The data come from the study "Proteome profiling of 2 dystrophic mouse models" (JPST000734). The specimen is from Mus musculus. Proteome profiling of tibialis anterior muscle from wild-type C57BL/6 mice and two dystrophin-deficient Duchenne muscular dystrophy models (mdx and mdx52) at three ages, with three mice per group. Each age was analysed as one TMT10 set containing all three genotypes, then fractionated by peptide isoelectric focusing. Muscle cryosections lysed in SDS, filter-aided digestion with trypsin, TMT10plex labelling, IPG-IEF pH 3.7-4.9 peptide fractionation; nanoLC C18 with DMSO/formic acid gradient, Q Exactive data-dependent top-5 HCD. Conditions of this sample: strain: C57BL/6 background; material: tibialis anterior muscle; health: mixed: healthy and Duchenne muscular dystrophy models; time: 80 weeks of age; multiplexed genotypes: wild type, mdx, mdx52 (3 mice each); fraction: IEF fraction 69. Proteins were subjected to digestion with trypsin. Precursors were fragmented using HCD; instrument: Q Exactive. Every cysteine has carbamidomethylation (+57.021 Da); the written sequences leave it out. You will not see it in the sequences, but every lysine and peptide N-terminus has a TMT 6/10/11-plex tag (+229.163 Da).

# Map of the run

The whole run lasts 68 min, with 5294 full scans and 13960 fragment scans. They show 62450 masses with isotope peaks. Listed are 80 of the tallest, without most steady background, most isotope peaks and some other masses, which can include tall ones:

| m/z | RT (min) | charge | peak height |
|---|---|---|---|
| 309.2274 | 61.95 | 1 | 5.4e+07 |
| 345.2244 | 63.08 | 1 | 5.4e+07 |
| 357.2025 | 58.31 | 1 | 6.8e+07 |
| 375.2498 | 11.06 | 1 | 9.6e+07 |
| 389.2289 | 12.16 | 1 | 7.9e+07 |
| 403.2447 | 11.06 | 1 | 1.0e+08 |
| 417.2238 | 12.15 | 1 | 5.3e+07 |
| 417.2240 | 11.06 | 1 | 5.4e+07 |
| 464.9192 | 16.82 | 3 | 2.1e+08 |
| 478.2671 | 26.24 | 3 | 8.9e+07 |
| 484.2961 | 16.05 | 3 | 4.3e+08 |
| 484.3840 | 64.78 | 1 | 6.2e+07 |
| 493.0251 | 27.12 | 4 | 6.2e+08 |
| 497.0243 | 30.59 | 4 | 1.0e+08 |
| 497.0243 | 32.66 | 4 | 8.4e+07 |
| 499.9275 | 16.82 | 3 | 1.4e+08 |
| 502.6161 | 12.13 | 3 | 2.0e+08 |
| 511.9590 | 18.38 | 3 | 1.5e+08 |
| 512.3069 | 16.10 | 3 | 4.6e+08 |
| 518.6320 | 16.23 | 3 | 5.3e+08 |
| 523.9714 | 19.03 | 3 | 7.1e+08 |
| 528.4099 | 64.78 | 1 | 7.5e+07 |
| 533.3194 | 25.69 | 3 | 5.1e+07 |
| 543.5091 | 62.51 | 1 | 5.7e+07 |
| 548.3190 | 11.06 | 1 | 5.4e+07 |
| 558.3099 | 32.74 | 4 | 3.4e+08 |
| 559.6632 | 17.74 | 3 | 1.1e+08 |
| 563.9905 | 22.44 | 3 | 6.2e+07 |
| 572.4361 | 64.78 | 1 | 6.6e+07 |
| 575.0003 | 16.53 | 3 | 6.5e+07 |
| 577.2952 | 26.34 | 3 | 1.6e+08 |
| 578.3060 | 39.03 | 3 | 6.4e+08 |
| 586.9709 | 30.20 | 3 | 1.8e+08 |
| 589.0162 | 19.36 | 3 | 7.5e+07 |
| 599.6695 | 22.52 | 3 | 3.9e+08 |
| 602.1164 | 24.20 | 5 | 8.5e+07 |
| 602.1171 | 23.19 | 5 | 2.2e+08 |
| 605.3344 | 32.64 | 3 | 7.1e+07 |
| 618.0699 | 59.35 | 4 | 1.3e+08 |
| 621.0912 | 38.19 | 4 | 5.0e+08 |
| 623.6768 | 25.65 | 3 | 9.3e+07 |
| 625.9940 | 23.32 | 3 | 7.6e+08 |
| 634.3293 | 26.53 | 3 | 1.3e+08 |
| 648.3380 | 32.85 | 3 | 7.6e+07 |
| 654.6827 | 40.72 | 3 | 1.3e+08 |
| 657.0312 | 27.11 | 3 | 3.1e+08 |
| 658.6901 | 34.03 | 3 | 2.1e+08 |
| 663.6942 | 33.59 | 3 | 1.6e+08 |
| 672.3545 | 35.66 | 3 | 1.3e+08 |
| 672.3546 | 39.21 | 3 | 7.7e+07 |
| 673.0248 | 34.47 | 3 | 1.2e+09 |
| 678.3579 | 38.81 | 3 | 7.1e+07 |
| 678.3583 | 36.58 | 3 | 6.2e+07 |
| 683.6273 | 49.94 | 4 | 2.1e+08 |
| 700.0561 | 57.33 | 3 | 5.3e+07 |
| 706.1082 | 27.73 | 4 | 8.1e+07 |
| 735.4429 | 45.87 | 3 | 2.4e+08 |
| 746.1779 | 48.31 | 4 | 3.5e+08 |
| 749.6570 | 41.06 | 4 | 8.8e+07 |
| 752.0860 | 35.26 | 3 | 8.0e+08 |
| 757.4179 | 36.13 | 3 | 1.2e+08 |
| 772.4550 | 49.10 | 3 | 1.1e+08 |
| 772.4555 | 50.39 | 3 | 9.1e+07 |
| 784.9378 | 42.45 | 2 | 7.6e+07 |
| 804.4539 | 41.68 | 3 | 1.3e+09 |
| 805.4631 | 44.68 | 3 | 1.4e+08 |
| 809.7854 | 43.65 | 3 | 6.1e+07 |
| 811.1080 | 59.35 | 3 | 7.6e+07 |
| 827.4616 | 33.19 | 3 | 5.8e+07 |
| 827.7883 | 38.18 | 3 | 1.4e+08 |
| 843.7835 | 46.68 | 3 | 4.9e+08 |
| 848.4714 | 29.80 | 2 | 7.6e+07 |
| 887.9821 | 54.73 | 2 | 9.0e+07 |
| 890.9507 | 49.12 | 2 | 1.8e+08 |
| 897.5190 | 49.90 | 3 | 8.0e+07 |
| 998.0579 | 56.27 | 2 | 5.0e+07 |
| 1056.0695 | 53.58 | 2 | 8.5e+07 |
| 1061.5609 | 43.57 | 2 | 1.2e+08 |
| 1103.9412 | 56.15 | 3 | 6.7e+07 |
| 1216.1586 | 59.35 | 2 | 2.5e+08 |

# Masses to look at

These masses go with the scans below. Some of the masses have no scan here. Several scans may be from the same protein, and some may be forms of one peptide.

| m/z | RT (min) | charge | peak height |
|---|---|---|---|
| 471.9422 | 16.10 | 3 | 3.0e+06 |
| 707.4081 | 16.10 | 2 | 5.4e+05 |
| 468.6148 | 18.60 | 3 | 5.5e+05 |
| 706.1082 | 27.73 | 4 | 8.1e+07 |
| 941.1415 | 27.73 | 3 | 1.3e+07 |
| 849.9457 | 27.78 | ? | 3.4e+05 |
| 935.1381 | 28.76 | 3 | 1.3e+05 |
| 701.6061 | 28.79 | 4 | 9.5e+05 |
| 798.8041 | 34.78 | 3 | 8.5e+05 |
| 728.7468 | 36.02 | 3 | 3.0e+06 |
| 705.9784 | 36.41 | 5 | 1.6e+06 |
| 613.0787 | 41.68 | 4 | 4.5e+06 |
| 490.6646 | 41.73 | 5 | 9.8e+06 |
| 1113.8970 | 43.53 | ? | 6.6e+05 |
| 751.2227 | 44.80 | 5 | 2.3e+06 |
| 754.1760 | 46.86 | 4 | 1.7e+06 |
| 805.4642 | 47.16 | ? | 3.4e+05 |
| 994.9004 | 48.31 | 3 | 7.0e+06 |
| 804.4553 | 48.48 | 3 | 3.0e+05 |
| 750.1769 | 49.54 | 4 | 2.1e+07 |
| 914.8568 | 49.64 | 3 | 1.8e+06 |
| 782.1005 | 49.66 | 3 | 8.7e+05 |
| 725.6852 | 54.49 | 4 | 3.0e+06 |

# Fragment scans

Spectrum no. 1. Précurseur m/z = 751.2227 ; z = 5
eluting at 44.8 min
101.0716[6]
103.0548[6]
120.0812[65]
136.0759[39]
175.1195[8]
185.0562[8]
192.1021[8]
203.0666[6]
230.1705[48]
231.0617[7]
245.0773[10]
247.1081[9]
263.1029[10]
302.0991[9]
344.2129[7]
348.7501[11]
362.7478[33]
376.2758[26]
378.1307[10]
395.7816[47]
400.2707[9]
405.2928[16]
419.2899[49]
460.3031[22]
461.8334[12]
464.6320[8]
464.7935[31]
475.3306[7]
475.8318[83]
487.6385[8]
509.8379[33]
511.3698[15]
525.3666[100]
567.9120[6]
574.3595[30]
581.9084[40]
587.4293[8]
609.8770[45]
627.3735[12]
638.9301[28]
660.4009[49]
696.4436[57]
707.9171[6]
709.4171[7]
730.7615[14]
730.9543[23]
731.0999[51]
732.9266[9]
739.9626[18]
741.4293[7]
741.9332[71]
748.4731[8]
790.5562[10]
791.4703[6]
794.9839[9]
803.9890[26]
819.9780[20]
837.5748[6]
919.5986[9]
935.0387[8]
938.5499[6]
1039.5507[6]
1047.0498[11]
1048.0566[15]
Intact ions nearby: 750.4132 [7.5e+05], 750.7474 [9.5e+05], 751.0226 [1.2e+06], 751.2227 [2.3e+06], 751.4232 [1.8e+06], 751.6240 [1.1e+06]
Candidates, best first:
  KHILVINDSQFDDEGVYTAEVEGKK with an M+1 precursor | very high
Protein: Titin (Ttn, A2ASS6)
Explained peaks: 101.0716 is immonium Q, 120.0812 is immonium F, 136.0759 is immonium Y, 185.0562 is int DS-H2O, 203.0666 is int DS, 230.1705 is intact tag, 231.0617 is int DD, 245.0773 is int DE, 263.1029 is int FD, 302.0991 is int DEG, 362.7478 is b2++, 376.2758 is y1, 378.1307 is int FDD, 395.7816 is y3++, 419.2899 is b3++, 460.3031 is y4++, 464.6320 is b8+++, 475.8318 is b4++, 509.8379 is y5++, 525.3666 is b5++, 574.3595 is y6++, 581.9084 is b6++, 587.4293 is b1, 609.8770 is y7++, 638.9301 is b7++, 660.4009 is y8++, 696.4436 is b8++, 730.9543 is b9-H2O++, 732.9266 is y9-H2O++, 739.9626 is b9++, 741.9332 is y9++, 790.5562 is y3, 791.4703 is y10++, 794.9839 is b10-H2O++, 803.9890 is b10++, 819.9780 is y11++, 837.5748 is b3, 919.5986 is y4, 935.0387 is b12++

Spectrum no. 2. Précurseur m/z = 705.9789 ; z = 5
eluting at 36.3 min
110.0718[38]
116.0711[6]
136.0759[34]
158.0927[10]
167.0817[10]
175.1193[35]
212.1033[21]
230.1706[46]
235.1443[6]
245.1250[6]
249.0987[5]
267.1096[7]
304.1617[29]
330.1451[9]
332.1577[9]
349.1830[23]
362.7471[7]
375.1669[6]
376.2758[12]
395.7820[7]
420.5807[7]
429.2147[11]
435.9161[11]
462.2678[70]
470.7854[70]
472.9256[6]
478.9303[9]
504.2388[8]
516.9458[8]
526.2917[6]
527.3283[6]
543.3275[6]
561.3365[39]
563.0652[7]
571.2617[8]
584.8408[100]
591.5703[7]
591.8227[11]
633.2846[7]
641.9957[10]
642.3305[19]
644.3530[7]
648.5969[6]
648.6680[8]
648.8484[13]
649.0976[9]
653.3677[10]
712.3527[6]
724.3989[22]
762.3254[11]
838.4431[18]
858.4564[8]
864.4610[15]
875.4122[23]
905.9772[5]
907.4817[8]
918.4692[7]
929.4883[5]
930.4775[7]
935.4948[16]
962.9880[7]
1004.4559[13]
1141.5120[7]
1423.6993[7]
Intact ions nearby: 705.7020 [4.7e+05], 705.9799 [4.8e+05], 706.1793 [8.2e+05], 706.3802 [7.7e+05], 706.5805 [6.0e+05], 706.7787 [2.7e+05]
Candidates, best first:
  HKTDLN(+0.98)HENLKGGDDLDPNYVLSSR | very high
Protein: Creatine kinase M-type (Ckm, P07310)
Explained peaks: 110.0718 is immonium H, 136.0759 is immonium Y, 158.0927 is y1-NH3, 175.1193 is y1, 212.1033 is int PN, 230.1706 is intact tag, 245.1250 is y2-NH3, 249.0987 is int HE-H2O, 267.1096 is int HE, 332.1577 is y3-NH3, 349.1830 is y3, 362.7471 is b2++, 375.1669 is int PNY, 435.9161 is b7+++, 462.2678 is y4, 470.7854 is b4++, 478.9303 is b8+++, 516.9458 is b9+++, 527.3283 is b5++, 543.3275 is y5-H2O, 561.3365 is y5, 584.8408 is b6++, 653.3677 is b7++, 724.3989 is y6, 838.4431 is y7, 864.4610 is b17+++, 918.4692 is y8-NH3, 935.4948 is y8

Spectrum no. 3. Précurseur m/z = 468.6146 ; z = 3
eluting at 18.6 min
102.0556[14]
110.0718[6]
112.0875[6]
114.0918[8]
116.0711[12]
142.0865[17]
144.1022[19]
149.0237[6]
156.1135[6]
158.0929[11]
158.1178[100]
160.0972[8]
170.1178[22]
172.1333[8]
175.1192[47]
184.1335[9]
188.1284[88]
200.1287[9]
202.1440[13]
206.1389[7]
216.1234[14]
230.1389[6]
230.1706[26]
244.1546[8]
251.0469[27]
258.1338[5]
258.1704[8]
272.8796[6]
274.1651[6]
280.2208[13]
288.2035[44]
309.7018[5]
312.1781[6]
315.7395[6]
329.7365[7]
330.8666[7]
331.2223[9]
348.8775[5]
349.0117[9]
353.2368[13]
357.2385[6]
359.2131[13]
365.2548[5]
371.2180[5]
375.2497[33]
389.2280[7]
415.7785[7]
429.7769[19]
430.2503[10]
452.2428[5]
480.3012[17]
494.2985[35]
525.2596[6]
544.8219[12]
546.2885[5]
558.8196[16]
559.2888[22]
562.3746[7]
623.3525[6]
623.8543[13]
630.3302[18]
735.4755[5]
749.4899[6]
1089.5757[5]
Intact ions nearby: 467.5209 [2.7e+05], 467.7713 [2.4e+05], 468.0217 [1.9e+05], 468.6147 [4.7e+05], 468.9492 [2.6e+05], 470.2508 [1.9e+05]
Candidates, best first:
  KAAEEELR | very high
Protein: Sterile alpha motif domain-containing protein 9-like (Samd9l, Q69Z37)
Explained peaks: 102.0556 is immonium E, 112.0875 is immonium R-NH3, 158.0929 is y1-NH3, 175.1192 is y1, 230.1706 is intact tag, 288.2035 is y2, 329.7365 is b2++, 365.2548 is b3++, 429.7769 is b4++, 494.2985 is b5++, 546.2885 is y4, 558.8196 is b6++

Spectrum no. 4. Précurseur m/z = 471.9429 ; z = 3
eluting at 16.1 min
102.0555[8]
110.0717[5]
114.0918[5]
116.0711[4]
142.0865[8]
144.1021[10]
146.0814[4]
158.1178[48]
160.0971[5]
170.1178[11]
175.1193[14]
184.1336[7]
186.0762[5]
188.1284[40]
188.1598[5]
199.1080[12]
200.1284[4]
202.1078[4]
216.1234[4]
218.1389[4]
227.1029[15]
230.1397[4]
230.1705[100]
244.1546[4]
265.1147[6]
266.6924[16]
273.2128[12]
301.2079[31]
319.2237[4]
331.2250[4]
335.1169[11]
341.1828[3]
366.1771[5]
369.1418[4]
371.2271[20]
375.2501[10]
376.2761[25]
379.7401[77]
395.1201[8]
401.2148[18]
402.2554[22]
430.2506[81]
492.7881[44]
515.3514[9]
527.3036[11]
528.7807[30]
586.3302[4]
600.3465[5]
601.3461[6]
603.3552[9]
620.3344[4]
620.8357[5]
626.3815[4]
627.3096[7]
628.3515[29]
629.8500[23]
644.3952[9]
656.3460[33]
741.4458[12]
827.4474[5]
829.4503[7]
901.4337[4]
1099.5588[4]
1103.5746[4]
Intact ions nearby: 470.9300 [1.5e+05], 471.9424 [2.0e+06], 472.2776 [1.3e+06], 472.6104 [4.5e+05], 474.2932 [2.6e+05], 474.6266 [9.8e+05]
Candidates, best first:
  AEPEPERK | very high
Protein: Titin (Ttn, A2ASS6)
Explained peaks: 102.0555 is immonium E, 199.1080 is int EP-CO, 227.1029 is int EP, 230.1705 is intact tag, 266.6924 is y2++, 273.2128 is a1, 301.2079 is b1, 371.2271 is y4-NH3++, 376.2761 is y1, 379.7401 is y4++, 402.2554 is a2, 430.2506 is b2, 492.7881 is y6++, 515.3514 is y2-NH3, 527.3036 is b3, 628.3515 is a4, 644.3952 is y3-NH3, 656.3460 is b4, 741.4458 is y4-NH3

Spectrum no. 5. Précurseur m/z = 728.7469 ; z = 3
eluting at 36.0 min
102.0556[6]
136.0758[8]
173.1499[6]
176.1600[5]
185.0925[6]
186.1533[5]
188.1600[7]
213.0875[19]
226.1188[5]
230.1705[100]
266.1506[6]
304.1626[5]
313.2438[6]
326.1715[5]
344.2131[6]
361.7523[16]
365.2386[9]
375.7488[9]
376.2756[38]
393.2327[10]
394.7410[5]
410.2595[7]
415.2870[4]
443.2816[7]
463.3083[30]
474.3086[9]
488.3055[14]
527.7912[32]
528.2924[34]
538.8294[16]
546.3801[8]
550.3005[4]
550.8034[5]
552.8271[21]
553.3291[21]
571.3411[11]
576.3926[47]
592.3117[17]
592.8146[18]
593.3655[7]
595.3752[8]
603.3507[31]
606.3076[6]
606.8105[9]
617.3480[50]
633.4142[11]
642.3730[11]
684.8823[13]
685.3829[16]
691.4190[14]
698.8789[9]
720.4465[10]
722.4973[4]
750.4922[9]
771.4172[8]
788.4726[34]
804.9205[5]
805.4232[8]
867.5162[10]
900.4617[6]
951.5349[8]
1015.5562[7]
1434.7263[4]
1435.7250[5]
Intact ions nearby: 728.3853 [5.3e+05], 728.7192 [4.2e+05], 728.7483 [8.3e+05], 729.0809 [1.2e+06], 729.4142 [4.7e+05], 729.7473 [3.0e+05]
Candidates, best first:
  YKPQEEYPDLSK | very high
Protein: Creatine kinase M-type (Ckm, P07310)
Explained peaks: 102.0556 is immonium E, 136.0758 is immonium Y, 230.1705 is intact tag, 326.1715 is int PDL, 365.2386 is a1, 375.7488 is b2++, 376.2756 is y1, 393.2327 is b1, 394.7410 is y5++, 463.3083 is y2, 488.3055 is b4++, 552.8271 is b5++, 553.3291 is b5++ 13C, 576.3926 is y3, 617.3480 is b6++, 691.4190 is y4, 698.8789 is b7++, 722.4973 is a2, 750.4922 is b2, 788.4726 is y5, 804.9205 is b9++, 805.4232 is b9++ 13C, 951.5349 is y6, 1434.7263 is y10, 1435.7250 is y10 13C

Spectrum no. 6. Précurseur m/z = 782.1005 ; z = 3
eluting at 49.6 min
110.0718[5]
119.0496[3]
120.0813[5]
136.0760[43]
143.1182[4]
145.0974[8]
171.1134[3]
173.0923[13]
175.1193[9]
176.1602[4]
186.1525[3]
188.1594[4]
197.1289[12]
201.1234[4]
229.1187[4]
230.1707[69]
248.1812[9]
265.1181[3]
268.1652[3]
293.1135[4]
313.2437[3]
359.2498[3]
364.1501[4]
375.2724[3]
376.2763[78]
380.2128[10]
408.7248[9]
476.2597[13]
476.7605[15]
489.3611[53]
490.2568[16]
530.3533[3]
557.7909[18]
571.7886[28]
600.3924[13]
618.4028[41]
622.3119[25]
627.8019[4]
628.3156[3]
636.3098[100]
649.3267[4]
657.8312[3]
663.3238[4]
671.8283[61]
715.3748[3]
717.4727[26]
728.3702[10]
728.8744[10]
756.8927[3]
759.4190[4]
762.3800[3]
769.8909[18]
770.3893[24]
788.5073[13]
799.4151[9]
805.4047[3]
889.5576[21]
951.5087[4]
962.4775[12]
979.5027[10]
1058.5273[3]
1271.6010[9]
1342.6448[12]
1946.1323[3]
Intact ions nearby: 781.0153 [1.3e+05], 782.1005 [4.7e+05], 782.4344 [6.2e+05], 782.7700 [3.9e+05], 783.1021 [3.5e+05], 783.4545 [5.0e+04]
Candidates, best first:
  RTEE(+14.02)GYYEAITAVELK | low
  RTE(+14.02)EGYYEAITAVELK | low
Protein: Titin (Ttn, A2ASS6)
Explained peaks, assuming the first: 136.0760 is immonium Y, 143.1182 is int AV-CO, 145.0974 is int TA-CO, 171.1134 is int AV, 173.0923 is int TA, 201.1234 is int VE-CO, 229.1187 is int VE, 230.1707 is intact tag, 265.1181 is int YE-CO, 293.1135 is int YE, 359.2498 is y1-NH3, 364.1501 is int E(+14.02)GY, 376.2763 is y1, 380.2128 is b4++, 408.7248 is b5++, 489.3611 is y2, 490.2568 is b6++, 571.7886 is b7++, 600.3924 is y3-H2O, 618.4028 is y3, 627.8019 is b8-NH3++, 636.3098 is b8++, 671.8283 is b9++, 717.4727 is y4, 728.3702 is b10++, 728.8744 is b10++ 13C, 759.4190 is b4, 769.8909 is b11-H2O++, 770.3893 is b11-H2O++ 13C, 788.5073 is y5, 799.4151 is b5-NH3, 805.4047 is b12-H2O++, 889.5576 is y6, 951.5087 is a6, 962.4775 is b6-NH3, 979.5027 is b6, 1271.6010 is b8, 1342.6448 is b9

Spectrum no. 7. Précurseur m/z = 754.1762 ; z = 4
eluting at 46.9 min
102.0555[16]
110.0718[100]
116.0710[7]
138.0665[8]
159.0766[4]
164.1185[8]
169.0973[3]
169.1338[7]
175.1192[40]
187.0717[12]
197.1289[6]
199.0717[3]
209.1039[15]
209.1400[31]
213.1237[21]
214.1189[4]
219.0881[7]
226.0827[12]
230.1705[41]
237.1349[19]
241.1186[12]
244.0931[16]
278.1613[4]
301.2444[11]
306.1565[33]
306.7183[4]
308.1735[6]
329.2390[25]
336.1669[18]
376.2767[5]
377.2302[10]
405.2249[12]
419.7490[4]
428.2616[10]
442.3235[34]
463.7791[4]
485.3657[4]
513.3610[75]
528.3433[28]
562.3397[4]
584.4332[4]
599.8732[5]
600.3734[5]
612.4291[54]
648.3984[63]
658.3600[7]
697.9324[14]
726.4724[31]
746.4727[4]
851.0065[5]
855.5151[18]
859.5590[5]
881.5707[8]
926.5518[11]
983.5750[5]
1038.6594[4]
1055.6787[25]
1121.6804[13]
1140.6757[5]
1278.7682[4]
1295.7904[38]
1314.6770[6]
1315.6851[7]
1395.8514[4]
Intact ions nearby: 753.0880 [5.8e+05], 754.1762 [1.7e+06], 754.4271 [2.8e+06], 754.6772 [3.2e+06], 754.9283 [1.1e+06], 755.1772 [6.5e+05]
Candidates, best first:
  VLAVNEAGESDPAHVPE(+14.02)PVLVKDR | high
Protein: Titin (Ttn, A2ASS6)
Explained peaks: 102.0555 is immonium E, 110.0718 is immonium H, 159.0766 is int GE-CO, 169.0973 is int PA, 169.1338 is int VP-CO, 175.1192 is y1, 187.0717 is int GE, 197.1289 is int VP, 209.1039 is int AH, 209.1400 is int HV-CO, 213.1237 is int PE(+14.02)-CO, 214.1189 is int VN, 226.0827 is int NE-H2O, 230.1705 is intact tag, 237.1349 is int HV, 241.1186 is int PE(+14.02), 244.0931 is int NE, 301.2444 is a1, 306.1565 is int PAH, 308.1735 is int AHV, 329.2390 is b1, 405.2249 is int PAHV, 442.3235 is b2, 485.3657 is a3, 513.3610 is b3, 528.3433 is y7++, 584.4332 is a4, 599.8732 is y8++, 600.3734 is y8++ 13C, 612.4291 is b4, 648.3984 is y9++, 697.9324 is y10++, 726.4724 is b5, 746.4727 is y4, 855.5151 is b6, 859.5590 is y5, 881.5707 is int PVLVKD, 926.5518 is b7, 983.5750 is b8, 1038.6594 is y7-NH3, 1055.6787 is y7, 1278.7682 is y9-NH3, 1295.7904 is y9, 1314.6770 is b11, 1315.6851 is b11 13C

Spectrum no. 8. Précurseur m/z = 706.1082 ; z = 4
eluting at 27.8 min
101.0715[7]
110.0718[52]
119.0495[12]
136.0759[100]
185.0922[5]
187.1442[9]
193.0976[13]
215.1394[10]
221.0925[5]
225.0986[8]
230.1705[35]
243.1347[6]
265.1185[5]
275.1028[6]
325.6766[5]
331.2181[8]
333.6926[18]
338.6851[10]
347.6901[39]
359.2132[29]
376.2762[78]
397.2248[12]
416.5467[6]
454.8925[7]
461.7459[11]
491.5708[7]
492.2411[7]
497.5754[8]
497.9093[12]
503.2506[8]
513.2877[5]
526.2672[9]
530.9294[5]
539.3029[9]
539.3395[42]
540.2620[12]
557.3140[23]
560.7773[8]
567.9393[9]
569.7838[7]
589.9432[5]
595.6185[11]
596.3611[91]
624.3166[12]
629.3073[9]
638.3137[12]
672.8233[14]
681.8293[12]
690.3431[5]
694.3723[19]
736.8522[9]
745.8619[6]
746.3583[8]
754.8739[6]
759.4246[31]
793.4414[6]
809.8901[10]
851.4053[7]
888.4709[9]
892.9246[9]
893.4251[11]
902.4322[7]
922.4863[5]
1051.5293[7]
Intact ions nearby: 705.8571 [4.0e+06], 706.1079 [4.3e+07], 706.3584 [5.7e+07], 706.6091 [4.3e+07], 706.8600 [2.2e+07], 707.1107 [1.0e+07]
Candidates, best first:
  EPTHVEESHSQQTTLEYGYK | very high
Protein: Titin (Ttn, A2ASS6)
Explained peaks: 101.0715 is immonium Q, 110.0718 is immonium H, 136.0759 is immonium Y, 187.1442 is int TL-CO, 193.0976 is int YG-CO, 215.1394 is int TL, 221.0925 is int YG, 225.0986 is int SH, 230.1705 is intact tag, 243.1347 is int LE, 331.2181 is a1, 338.6851 is b4-H2O++, 347.6901 is b4++, 359.2132 is b1, 376.2762 is y1, 397.2248 is b5++, 454.8925 is b10+++, 461.7459 is b6++, 497.5754 is b11+++, 497.9093 is b11+++ 13C, 526.2672 is b7++, 539.3029 is b3-H2O, 539.3395 is y2, 540.2620 is b12+++, 557.3140 is b3, 560.7773 is b8-H2O++, 569.7838 is b8++, 596.3611 is y3, 629.3073 is b9-H2O++, 638.3137 is b9++, 672.8233 is b10-H2O++, 681.8293 is b10++, 694.3723 is b4, 736.8522 is b11-H2O++, 745.8619 is b11++, 746.3583 is b11++ 13C, 759.4246 is y4, 793.4414 is b5, 809.8901 is b12++, 851.4053 is b13-H2O++, 888.4709 is y5, 922.4863 is b6, 1051.5293 is b7

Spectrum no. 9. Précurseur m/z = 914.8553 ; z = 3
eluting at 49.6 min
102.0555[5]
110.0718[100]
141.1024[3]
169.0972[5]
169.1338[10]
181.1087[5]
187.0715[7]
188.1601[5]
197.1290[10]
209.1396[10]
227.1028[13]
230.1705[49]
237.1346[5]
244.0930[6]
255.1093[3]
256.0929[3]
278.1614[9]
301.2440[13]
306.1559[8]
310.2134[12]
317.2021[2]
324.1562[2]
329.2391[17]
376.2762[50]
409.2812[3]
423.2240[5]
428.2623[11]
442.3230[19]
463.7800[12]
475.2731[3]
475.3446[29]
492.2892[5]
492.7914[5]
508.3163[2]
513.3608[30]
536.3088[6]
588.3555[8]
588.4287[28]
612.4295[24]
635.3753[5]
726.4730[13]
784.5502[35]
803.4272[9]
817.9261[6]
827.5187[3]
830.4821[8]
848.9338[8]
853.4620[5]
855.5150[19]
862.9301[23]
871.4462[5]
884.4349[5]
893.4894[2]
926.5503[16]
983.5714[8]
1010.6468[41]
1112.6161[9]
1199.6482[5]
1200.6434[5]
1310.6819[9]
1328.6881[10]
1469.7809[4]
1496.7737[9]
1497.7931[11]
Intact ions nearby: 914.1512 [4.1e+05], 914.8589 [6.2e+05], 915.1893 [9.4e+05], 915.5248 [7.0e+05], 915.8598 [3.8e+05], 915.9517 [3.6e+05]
Candidates, best first: unknown

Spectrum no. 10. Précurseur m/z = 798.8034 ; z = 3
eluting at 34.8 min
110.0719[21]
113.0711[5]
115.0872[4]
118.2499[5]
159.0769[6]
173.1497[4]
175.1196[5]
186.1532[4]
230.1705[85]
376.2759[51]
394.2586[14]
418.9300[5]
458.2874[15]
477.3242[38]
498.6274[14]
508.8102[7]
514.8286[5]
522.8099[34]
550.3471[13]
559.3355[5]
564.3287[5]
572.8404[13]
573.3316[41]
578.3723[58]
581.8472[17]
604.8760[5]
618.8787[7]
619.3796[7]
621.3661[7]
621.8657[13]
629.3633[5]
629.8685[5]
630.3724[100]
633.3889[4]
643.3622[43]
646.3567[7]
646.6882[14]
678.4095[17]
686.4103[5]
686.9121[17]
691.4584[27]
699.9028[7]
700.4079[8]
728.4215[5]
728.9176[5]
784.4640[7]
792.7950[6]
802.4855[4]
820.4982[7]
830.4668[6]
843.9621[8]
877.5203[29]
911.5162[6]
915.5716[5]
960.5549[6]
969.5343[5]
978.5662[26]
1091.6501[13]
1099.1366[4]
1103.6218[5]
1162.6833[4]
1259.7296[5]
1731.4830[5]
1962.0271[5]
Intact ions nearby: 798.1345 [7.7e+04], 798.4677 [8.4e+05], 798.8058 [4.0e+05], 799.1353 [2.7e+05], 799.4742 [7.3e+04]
Candidates, best first:
  AKEQETRITGEITTK with an M+2 precursor | high
Protein: Titin (Ttn, A2ASS6)
Explained peaks: 230.1705 is intact tag, 376.2759 is y1, 394.2586 is b3++, 458.2874 is b4++, 477.3242 is y2, 522.8099 is b5++, 564.3287 is b6-H2O++, 573.3316 is b6++, 578.3723 is y3, 691.4584 is y4, 802.4855 is y5-H2O, 820.4982 is y5, 877.5203 is y6, 915.5716 is b4, 960.5549 is y7-H2O, 978.5662 is y7, 1091.6501 is y8

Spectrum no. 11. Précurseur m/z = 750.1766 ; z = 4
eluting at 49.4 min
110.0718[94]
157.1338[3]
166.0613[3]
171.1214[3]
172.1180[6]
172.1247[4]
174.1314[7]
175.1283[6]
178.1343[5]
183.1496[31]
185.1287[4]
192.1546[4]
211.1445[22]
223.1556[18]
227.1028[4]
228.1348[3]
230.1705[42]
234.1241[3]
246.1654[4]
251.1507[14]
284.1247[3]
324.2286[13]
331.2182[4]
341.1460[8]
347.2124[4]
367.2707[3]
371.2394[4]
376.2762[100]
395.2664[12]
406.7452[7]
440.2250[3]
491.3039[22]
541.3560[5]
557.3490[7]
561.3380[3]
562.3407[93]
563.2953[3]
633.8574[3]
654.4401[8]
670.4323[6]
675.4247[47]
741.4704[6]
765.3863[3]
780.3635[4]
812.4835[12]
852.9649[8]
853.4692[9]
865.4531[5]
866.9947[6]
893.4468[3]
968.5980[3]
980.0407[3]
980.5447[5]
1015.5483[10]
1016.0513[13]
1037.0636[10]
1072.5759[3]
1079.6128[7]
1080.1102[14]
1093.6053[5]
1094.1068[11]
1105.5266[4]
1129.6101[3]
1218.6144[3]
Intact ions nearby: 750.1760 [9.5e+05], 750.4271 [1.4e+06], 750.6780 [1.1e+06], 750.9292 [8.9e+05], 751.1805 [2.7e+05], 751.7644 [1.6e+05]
Candidates, best first:
  TP(+15.99)ILAINPIDRPGEPENLHIADK | moderate
Protein: Titin (Ttn, A2ASS6), if the peptide is right
Explained peaks: 110.0718 is immonium H, 157.1338 is int LA-CO, 183.1496 is int PI-CO, 185.1287 is int LA, 211.1445 is int PI, 223.1556 is int LH-CO, 227.1028 is int EP, 228.1348 is int IN, 230.1705 is intact tag, 251.1507 is int LH, 284.1247 is int PGE, 331.2182 is b1, 341.1460 is int PEN, 347.2124 is y7+++, 376.2762 is y1, 406.7452 is y5++, 440.2250 is int RPGE, 491.3039 is y2, 557.3490 is b3, 562.3407 is y3, 670.4323 is b4, 675.4247 is y4, 741.4704 is b5, 812.4835 is y5, 852.9649 is y13++, 853.4692 is y13++ 13C, 866.9947 is b14++, 968.5980 is b7, 980.0407 is b16++, 980.5447 is b16++ 13C, 1015.5483 is y16++, 1016.0513 is y16++ 13C, 1037.0636 is b17++, 1072.5759 is y17++, 1093.6053 is b18++, 1094.1068 is b18++ 13C

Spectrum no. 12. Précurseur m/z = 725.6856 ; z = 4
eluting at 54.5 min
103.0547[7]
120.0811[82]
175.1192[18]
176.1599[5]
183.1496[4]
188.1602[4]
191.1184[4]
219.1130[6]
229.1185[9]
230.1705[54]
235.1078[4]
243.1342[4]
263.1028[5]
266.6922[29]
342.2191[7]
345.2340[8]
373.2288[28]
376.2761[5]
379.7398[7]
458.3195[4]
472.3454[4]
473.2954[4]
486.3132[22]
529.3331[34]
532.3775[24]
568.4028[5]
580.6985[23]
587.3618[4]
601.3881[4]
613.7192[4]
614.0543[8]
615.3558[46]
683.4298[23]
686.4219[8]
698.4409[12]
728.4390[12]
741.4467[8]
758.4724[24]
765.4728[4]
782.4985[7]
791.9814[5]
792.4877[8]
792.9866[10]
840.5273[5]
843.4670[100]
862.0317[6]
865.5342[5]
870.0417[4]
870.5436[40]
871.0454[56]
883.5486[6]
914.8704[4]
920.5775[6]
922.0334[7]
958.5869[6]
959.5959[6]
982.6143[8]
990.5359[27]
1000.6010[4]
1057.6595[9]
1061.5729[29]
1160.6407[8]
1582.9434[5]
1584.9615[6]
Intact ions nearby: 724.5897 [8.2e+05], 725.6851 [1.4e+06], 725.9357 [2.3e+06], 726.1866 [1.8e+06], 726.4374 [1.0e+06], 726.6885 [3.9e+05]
Candidates, best first:
  E(+14.02)IELDFAVPLKDVTVPEKR | high
Protein: Titin (Ttn, A2ASS6)
Explained peaks: 120.0811 is immonium F, 175.1192 is y1, 191.1184 is int FA-CO, 219.1130 is int FA, 229.1185 is int LD, 230.1705 is intact tag, 235.1078 is int DF-CO, 243.1342 is int IE, 263.1028 is int DF, 266.6922 is y2++, 345.2340 is a1, 373.2288 is b1, 379.7398 is y4++, 458.3195 is a2, 473.2954 is int KD, 486.3132 is b2, 529.3331 is y7++, 532.3775 is y2, 568.4028 is int PLK, 580.6985 is y11+++, 587.3618 is a3, 613.7192 is y12+++, 614.0543 is y12+++ 13C, 615.3558 is b3, 683.4298 is int PLKD, 686.4219 is y14+++, 728.4390 is b4, 741.4467 is y4-NH3, 758.4724 is y4, 765.4728 is y9++, 782.4985 is int PLKDV, 843.4670 is b5, 862.0317 is y11-NH3++, 870.5436 is y11++, 871.0454 is y11++ 13C, 883.5486 is int PLKDVT, 922.0334 is b12++, 958.5869 is y6, 959.5959 is y6 13C, 990.5359 is b6, 1057.6595 is y7, 1061.5729 is b7, 1160.6407 is b8

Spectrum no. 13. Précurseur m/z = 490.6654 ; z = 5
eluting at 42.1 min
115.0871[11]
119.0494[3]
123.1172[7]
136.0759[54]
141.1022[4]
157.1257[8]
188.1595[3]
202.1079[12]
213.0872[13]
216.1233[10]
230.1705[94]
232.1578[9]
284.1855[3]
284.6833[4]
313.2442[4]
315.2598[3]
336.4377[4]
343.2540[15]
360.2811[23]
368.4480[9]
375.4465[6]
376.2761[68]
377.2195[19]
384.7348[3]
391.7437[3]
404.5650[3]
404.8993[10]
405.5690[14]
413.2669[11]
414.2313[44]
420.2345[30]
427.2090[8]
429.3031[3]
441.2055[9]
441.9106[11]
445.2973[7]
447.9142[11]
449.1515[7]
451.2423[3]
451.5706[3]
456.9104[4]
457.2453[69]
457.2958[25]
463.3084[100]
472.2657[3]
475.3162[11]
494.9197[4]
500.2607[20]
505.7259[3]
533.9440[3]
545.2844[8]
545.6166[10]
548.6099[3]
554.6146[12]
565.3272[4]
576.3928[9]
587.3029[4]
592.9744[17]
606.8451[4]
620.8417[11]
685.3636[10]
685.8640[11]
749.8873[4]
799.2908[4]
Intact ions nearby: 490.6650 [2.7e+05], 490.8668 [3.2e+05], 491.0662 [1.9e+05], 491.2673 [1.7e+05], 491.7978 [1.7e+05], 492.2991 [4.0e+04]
Compared with scan 5, this peptide measures about 265.07 Da heavier. The peaks in common include scan 5's y1, y2 and y3. Moved by the same mass, divided by the ion's charge: scan 5's b5++ to 685.3636 (b7++ here), b6++ to 749.8873 (b8++ here).
Candidates, best first:
  LNYKPQEEYPDLSK with a calcium ion in place of two protons (+37.947 Da) (unlocalised) | high
Protein: Creatine kinase M-type (Ckm, P07310)
Explained peaks: 136.0759 is immonium Y, 230.1705 is intact tag, 232.1578 is y2++, 315.2598 is a1, 343.2540 is b1, 376.2761 is y1, 429.3031 is a2, 445.2973 is y2-H2O, 457.2958 is b2, 463.3084 is y2, 576.3928 is y3, 685.3636 is b7++, 685.8640 is b7++ 13C, 749.8873 is b8++

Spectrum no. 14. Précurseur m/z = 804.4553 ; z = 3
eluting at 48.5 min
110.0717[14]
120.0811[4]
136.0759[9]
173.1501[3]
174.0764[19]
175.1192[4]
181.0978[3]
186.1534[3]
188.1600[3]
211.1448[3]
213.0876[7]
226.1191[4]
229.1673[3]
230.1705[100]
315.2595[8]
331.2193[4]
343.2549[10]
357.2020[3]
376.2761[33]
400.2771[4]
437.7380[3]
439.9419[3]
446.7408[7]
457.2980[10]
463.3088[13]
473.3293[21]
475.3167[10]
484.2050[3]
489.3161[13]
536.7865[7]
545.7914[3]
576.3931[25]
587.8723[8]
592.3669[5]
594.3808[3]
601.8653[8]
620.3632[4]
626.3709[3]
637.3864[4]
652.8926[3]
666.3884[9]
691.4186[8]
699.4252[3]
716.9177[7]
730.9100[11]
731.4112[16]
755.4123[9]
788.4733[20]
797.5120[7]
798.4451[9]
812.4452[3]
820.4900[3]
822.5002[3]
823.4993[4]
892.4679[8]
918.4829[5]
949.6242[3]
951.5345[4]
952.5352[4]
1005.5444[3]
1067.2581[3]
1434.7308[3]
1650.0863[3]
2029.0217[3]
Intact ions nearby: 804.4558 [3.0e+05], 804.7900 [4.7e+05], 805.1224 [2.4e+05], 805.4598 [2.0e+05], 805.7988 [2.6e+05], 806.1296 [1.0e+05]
Against scan 13, this peptide measures about 37.95 Da lighter. Recurring here: that scan's b1, b2, y1, y2 and y3. Moved by the same mass, divided by the ion's charge: scan 13's b7++ to 666.3884, b8++ to 730.9100.
Candidates, best first:
  LNYKPQEEYPDLSK | very high
Protein: Creatine kinase M-type (Ckm, P07310)
Explained peaks: 136.0759 is immonium Y, 230.1705 is intact tag, 315.2595 is a1, 343.2549 is b1, 376.2761 is y1, 457.2980 is b2, 463.3088 is y2, 484.2050 is int PQEE, 489.3161 is b4++, 576.3931 is y3, 592.3669 is a3, 601.8653 is b6++, 620.3632 is b3, 666.3884 is b7++, 691.4186 is y4, 730.9100 is b8++, 731.4112 is b8++ 13C, 788.4733 is y5, 798.4451 is precursor-H2O+++, 812.4452 is b9++, 918.4829 is b11++, 951.5345 is y6, 952.5352 is y6 13C, 1434.7308 is y10

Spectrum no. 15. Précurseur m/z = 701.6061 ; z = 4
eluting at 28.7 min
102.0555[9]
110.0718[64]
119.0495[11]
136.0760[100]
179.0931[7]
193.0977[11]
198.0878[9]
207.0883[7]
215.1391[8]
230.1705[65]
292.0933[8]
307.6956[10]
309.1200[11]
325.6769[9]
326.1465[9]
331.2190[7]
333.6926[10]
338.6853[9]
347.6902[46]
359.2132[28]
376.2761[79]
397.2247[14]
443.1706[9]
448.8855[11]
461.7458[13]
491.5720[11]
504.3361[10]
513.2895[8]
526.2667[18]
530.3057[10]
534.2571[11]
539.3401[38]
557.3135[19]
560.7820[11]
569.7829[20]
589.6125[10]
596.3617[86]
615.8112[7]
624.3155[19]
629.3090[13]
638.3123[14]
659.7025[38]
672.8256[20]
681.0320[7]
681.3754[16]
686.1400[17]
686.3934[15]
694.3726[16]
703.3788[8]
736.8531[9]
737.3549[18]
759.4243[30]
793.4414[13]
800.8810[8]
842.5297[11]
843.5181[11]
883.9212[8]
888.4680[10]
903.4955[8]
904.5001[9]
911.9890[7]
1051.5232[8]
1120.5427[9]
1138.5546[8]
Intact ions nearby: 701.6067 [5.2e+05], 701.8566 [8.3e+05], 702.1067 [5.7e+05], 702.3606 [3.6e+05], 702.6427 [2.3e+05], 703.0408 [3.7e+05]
Compared with scan 8, the neutral mass is about 18.01 Da lighter. Recurring here: scan 8's b7++, b8++, b9++, y1, y2, y3, y4 and y5. Shifted by that mass, divided by the ion's charge: that scan's b10++ to 672.8256, b10+++ to 448.8855, b11++ to 736.8531, b11+++ to 491.5720, b12++ to 800.8810.
Candidates, best first:
  EPTHVEESHS(-18.01)QQTTLEYGYK | high
Protein: Titin (Ttn, A2ASS6)
Explained peaks: 102.0555 is immonium E, 110.0718 is immonium H, 136.0760 is immonium Y, 179.0931 is int HS(-18.01)-CO, 198.0878 is int S(-18.01)Q, 207.0883 is int HS(-18.01), 215.1391 is int TL, 230.1705 is intact tag, 326.1465 is int S(-18.01)QQ, 331.2190 is a1, 338.6853 is b4-H2O++, 347.6902 is b4++, 359.2132 is b1, 376.2761 is y1, 397.2247 is b5++, 448.8855 is b10+++, 461.7458 is b6++, 491.5720 is b11+++, 526.2667 is b7++, 534.2571 is b12+++, 539.3401 is y2, 557.3135 is b3, 560.7820 is b8-H2O++, 569.7829 is b8++, 596.3617 is y3, 629.3090 is b9-H2O++, 638.3123 is b9++, 672.8256 is b10++, 694.3726 is b4, 736.8531 is b11++, 759.4243 is y4, 793.4414 is b5, 800.8810 is b12++, 888.4680 is y5, 1051.5232 is b7, 1120.5427 is b8-H2O, 1138.5546 is b8

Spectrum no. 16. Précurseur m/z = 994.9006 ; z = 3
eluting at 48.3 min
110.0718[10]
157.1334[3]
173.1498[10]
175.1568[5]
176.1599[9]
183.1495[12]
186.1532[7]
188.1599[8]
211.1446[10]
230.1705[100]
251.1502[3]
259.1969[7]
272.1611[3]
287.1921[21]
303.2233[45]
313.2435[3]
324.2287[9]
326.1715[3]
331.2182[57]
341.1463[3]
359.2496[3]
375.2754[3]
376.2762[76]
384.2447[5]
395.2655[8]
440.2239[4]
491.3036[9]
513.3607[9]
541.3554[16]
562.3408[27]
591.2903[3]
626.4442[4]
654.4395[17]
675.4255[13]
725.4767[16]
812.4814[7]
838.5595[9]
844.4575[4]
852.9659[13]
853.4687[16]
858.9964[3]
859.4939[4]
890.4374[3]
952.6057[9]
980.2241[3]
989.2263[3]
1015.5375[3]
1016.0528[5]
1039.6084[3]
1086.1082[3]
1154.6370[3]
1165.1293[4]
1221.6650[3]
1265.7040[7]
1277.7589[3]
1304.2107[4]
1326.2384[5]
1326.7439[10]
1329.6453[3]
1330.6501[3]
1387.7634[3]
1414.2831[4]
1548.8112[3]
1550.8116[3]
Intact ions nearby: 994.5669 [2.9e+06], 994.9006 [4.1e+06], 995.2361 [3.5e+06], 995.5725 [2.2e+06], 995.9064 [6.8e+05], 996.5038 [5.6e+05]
Candidates, best first:
  TPILAINPIDRPGEPENLHIADK with an M+1 precursor | moderate
  TPILAIN(+0.98)PIDRPGEPENLHIADK | very low
Protein: Titin (Ttn, A2ASS6), if the peptide is right
Explained peaks, assuming the first: 110.0718 is immonium H, 183.1495 is int PI-CO, 211.1446 is int PI, 230.1705 is intact tag, 251.1502 is int LH, 303.2233 is a1, 324.2287 is int PIL, 326.1715 is int PID, 331.2182 is b1, 341.1463 is int PEN, 359.2496 is y1-NH3, 376.2762 is y1, 395.2655 is int PILA, 440.2239 is int RPGE, 491.3036 is y2, 513.3607 is a3, 541.3554 is b3, 562.3408 is y3, 591.2903 is int PENLH, 626.4442 is a4, 654.4395 is b4, 675.4255 is y4, 725.4767 is b5, 812.4814 is y5, 838.5595 is b6, 844.4575 is y13-NH3++, 852.9659 is y13++, 853.4687 is y13++ 13C, 858.9964 is b14++, 859.4939 is b14++ 13C, 952.6057 is b7, 1039.6084 is y7, 1265.7040 is y9, 1277.7589 is b10, 1326.2384 is y22++, 1326.7439 is y22++ 13C, 1548.8112 is y12

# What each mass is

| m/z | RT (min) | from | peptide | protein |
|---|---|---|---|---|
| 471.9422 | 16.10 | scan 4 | AEPEPERK | Ttn |
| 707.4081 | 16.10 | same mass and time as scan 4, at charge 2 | AEPEPERK | Ttn |
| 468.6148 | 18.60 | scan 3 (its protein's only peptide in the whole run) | KAAEEELR | Samd9l (rests on one peptide) |
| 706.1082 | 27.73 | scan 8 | EPTHVEESHSQQTTLEYGYK | Ttn |
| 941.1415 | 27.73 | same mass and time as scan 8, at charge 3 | EPTHVEESHSQQTTLEYGYK | Ttn |
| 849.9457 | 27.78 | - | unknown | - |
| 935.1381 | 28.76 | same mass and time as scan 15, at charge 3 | EPTHVEESHS(-18.01)QQTTLEYGYK | Ttn |
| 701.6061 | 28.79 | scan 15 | EPTHVEESHS(-18.01)QQTTLEYGYK | Ttn |
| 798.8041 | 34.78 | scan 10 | AKEQETRITGEITTK with an M+2 precursor | Ttn |
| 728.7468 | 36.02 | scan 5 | YKPQEEYPDLSK | Ckm |
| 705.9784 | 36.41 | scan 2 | HKTDLN(+0.98)HENLKGGDDLDPNYVLSSR | Ckm |
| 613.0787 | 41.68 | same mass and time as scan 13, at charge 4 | LNYKPQEEYPDLSK with a calcium ion in place of two protons (+37.947 Da) (unlocalised) | Ckm |
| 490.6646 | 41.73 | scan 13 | LNYKPQEEYPDLSK, carrying a calcium ion in place of two protons (+37.947 Da) at an undetermined site | Ckm |
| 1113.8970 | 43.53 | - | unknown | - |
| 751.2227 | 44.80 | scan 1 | KHILVINDSQFDDEGVYTAEVEGKK with an M+1 precursor | Ttn |
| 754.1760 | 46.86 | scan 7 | VLAVNEAGESDPAHVPE(+14.02)PVLVKDR | Ttn |
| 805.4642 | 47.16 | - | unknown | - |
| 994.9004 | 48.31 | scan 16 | TPILAINPIDRPGEPENLHIADK with an M+1 precursor (uncertain) | Ttn, if the peptide is right |
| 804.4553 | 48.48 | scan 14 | LNYKPQEEYPDLSK | Ckm |
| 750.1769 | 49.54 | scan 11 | TP(+15.99)ILAINPIDRPGEPENLHIADK (uncertain) | Ttn, if the peptide is right |
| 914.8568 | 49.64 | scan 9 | unknown | - |
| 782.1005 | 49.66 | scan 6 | RTEE(+14.02)GYYEAITAVELK (site uncertain) | Ttn |
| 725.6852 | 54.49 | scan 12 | E(+14.02)IELDFAVPLKDVTVPEKR | Ttn |

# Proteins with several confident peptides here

- Scans 1, 4, 6, 7, 8, 10, 12 and 15: 7 peptides of Titin (Ttn, A2ASS6). These scans cover residues 531-545, 720-739, 1658-1665, 2010-2025, 13272-13290, 13327-13351 and 18978-19001 of its 35213 residues. Scans 11 and 16 may belong here too.
- Scans 2, 5, 13 and 14: 3 peptides of Creatine kinase M-type (Ckm, P07310). These scans cover residues 12-25 and 106-130 of its 381 residues.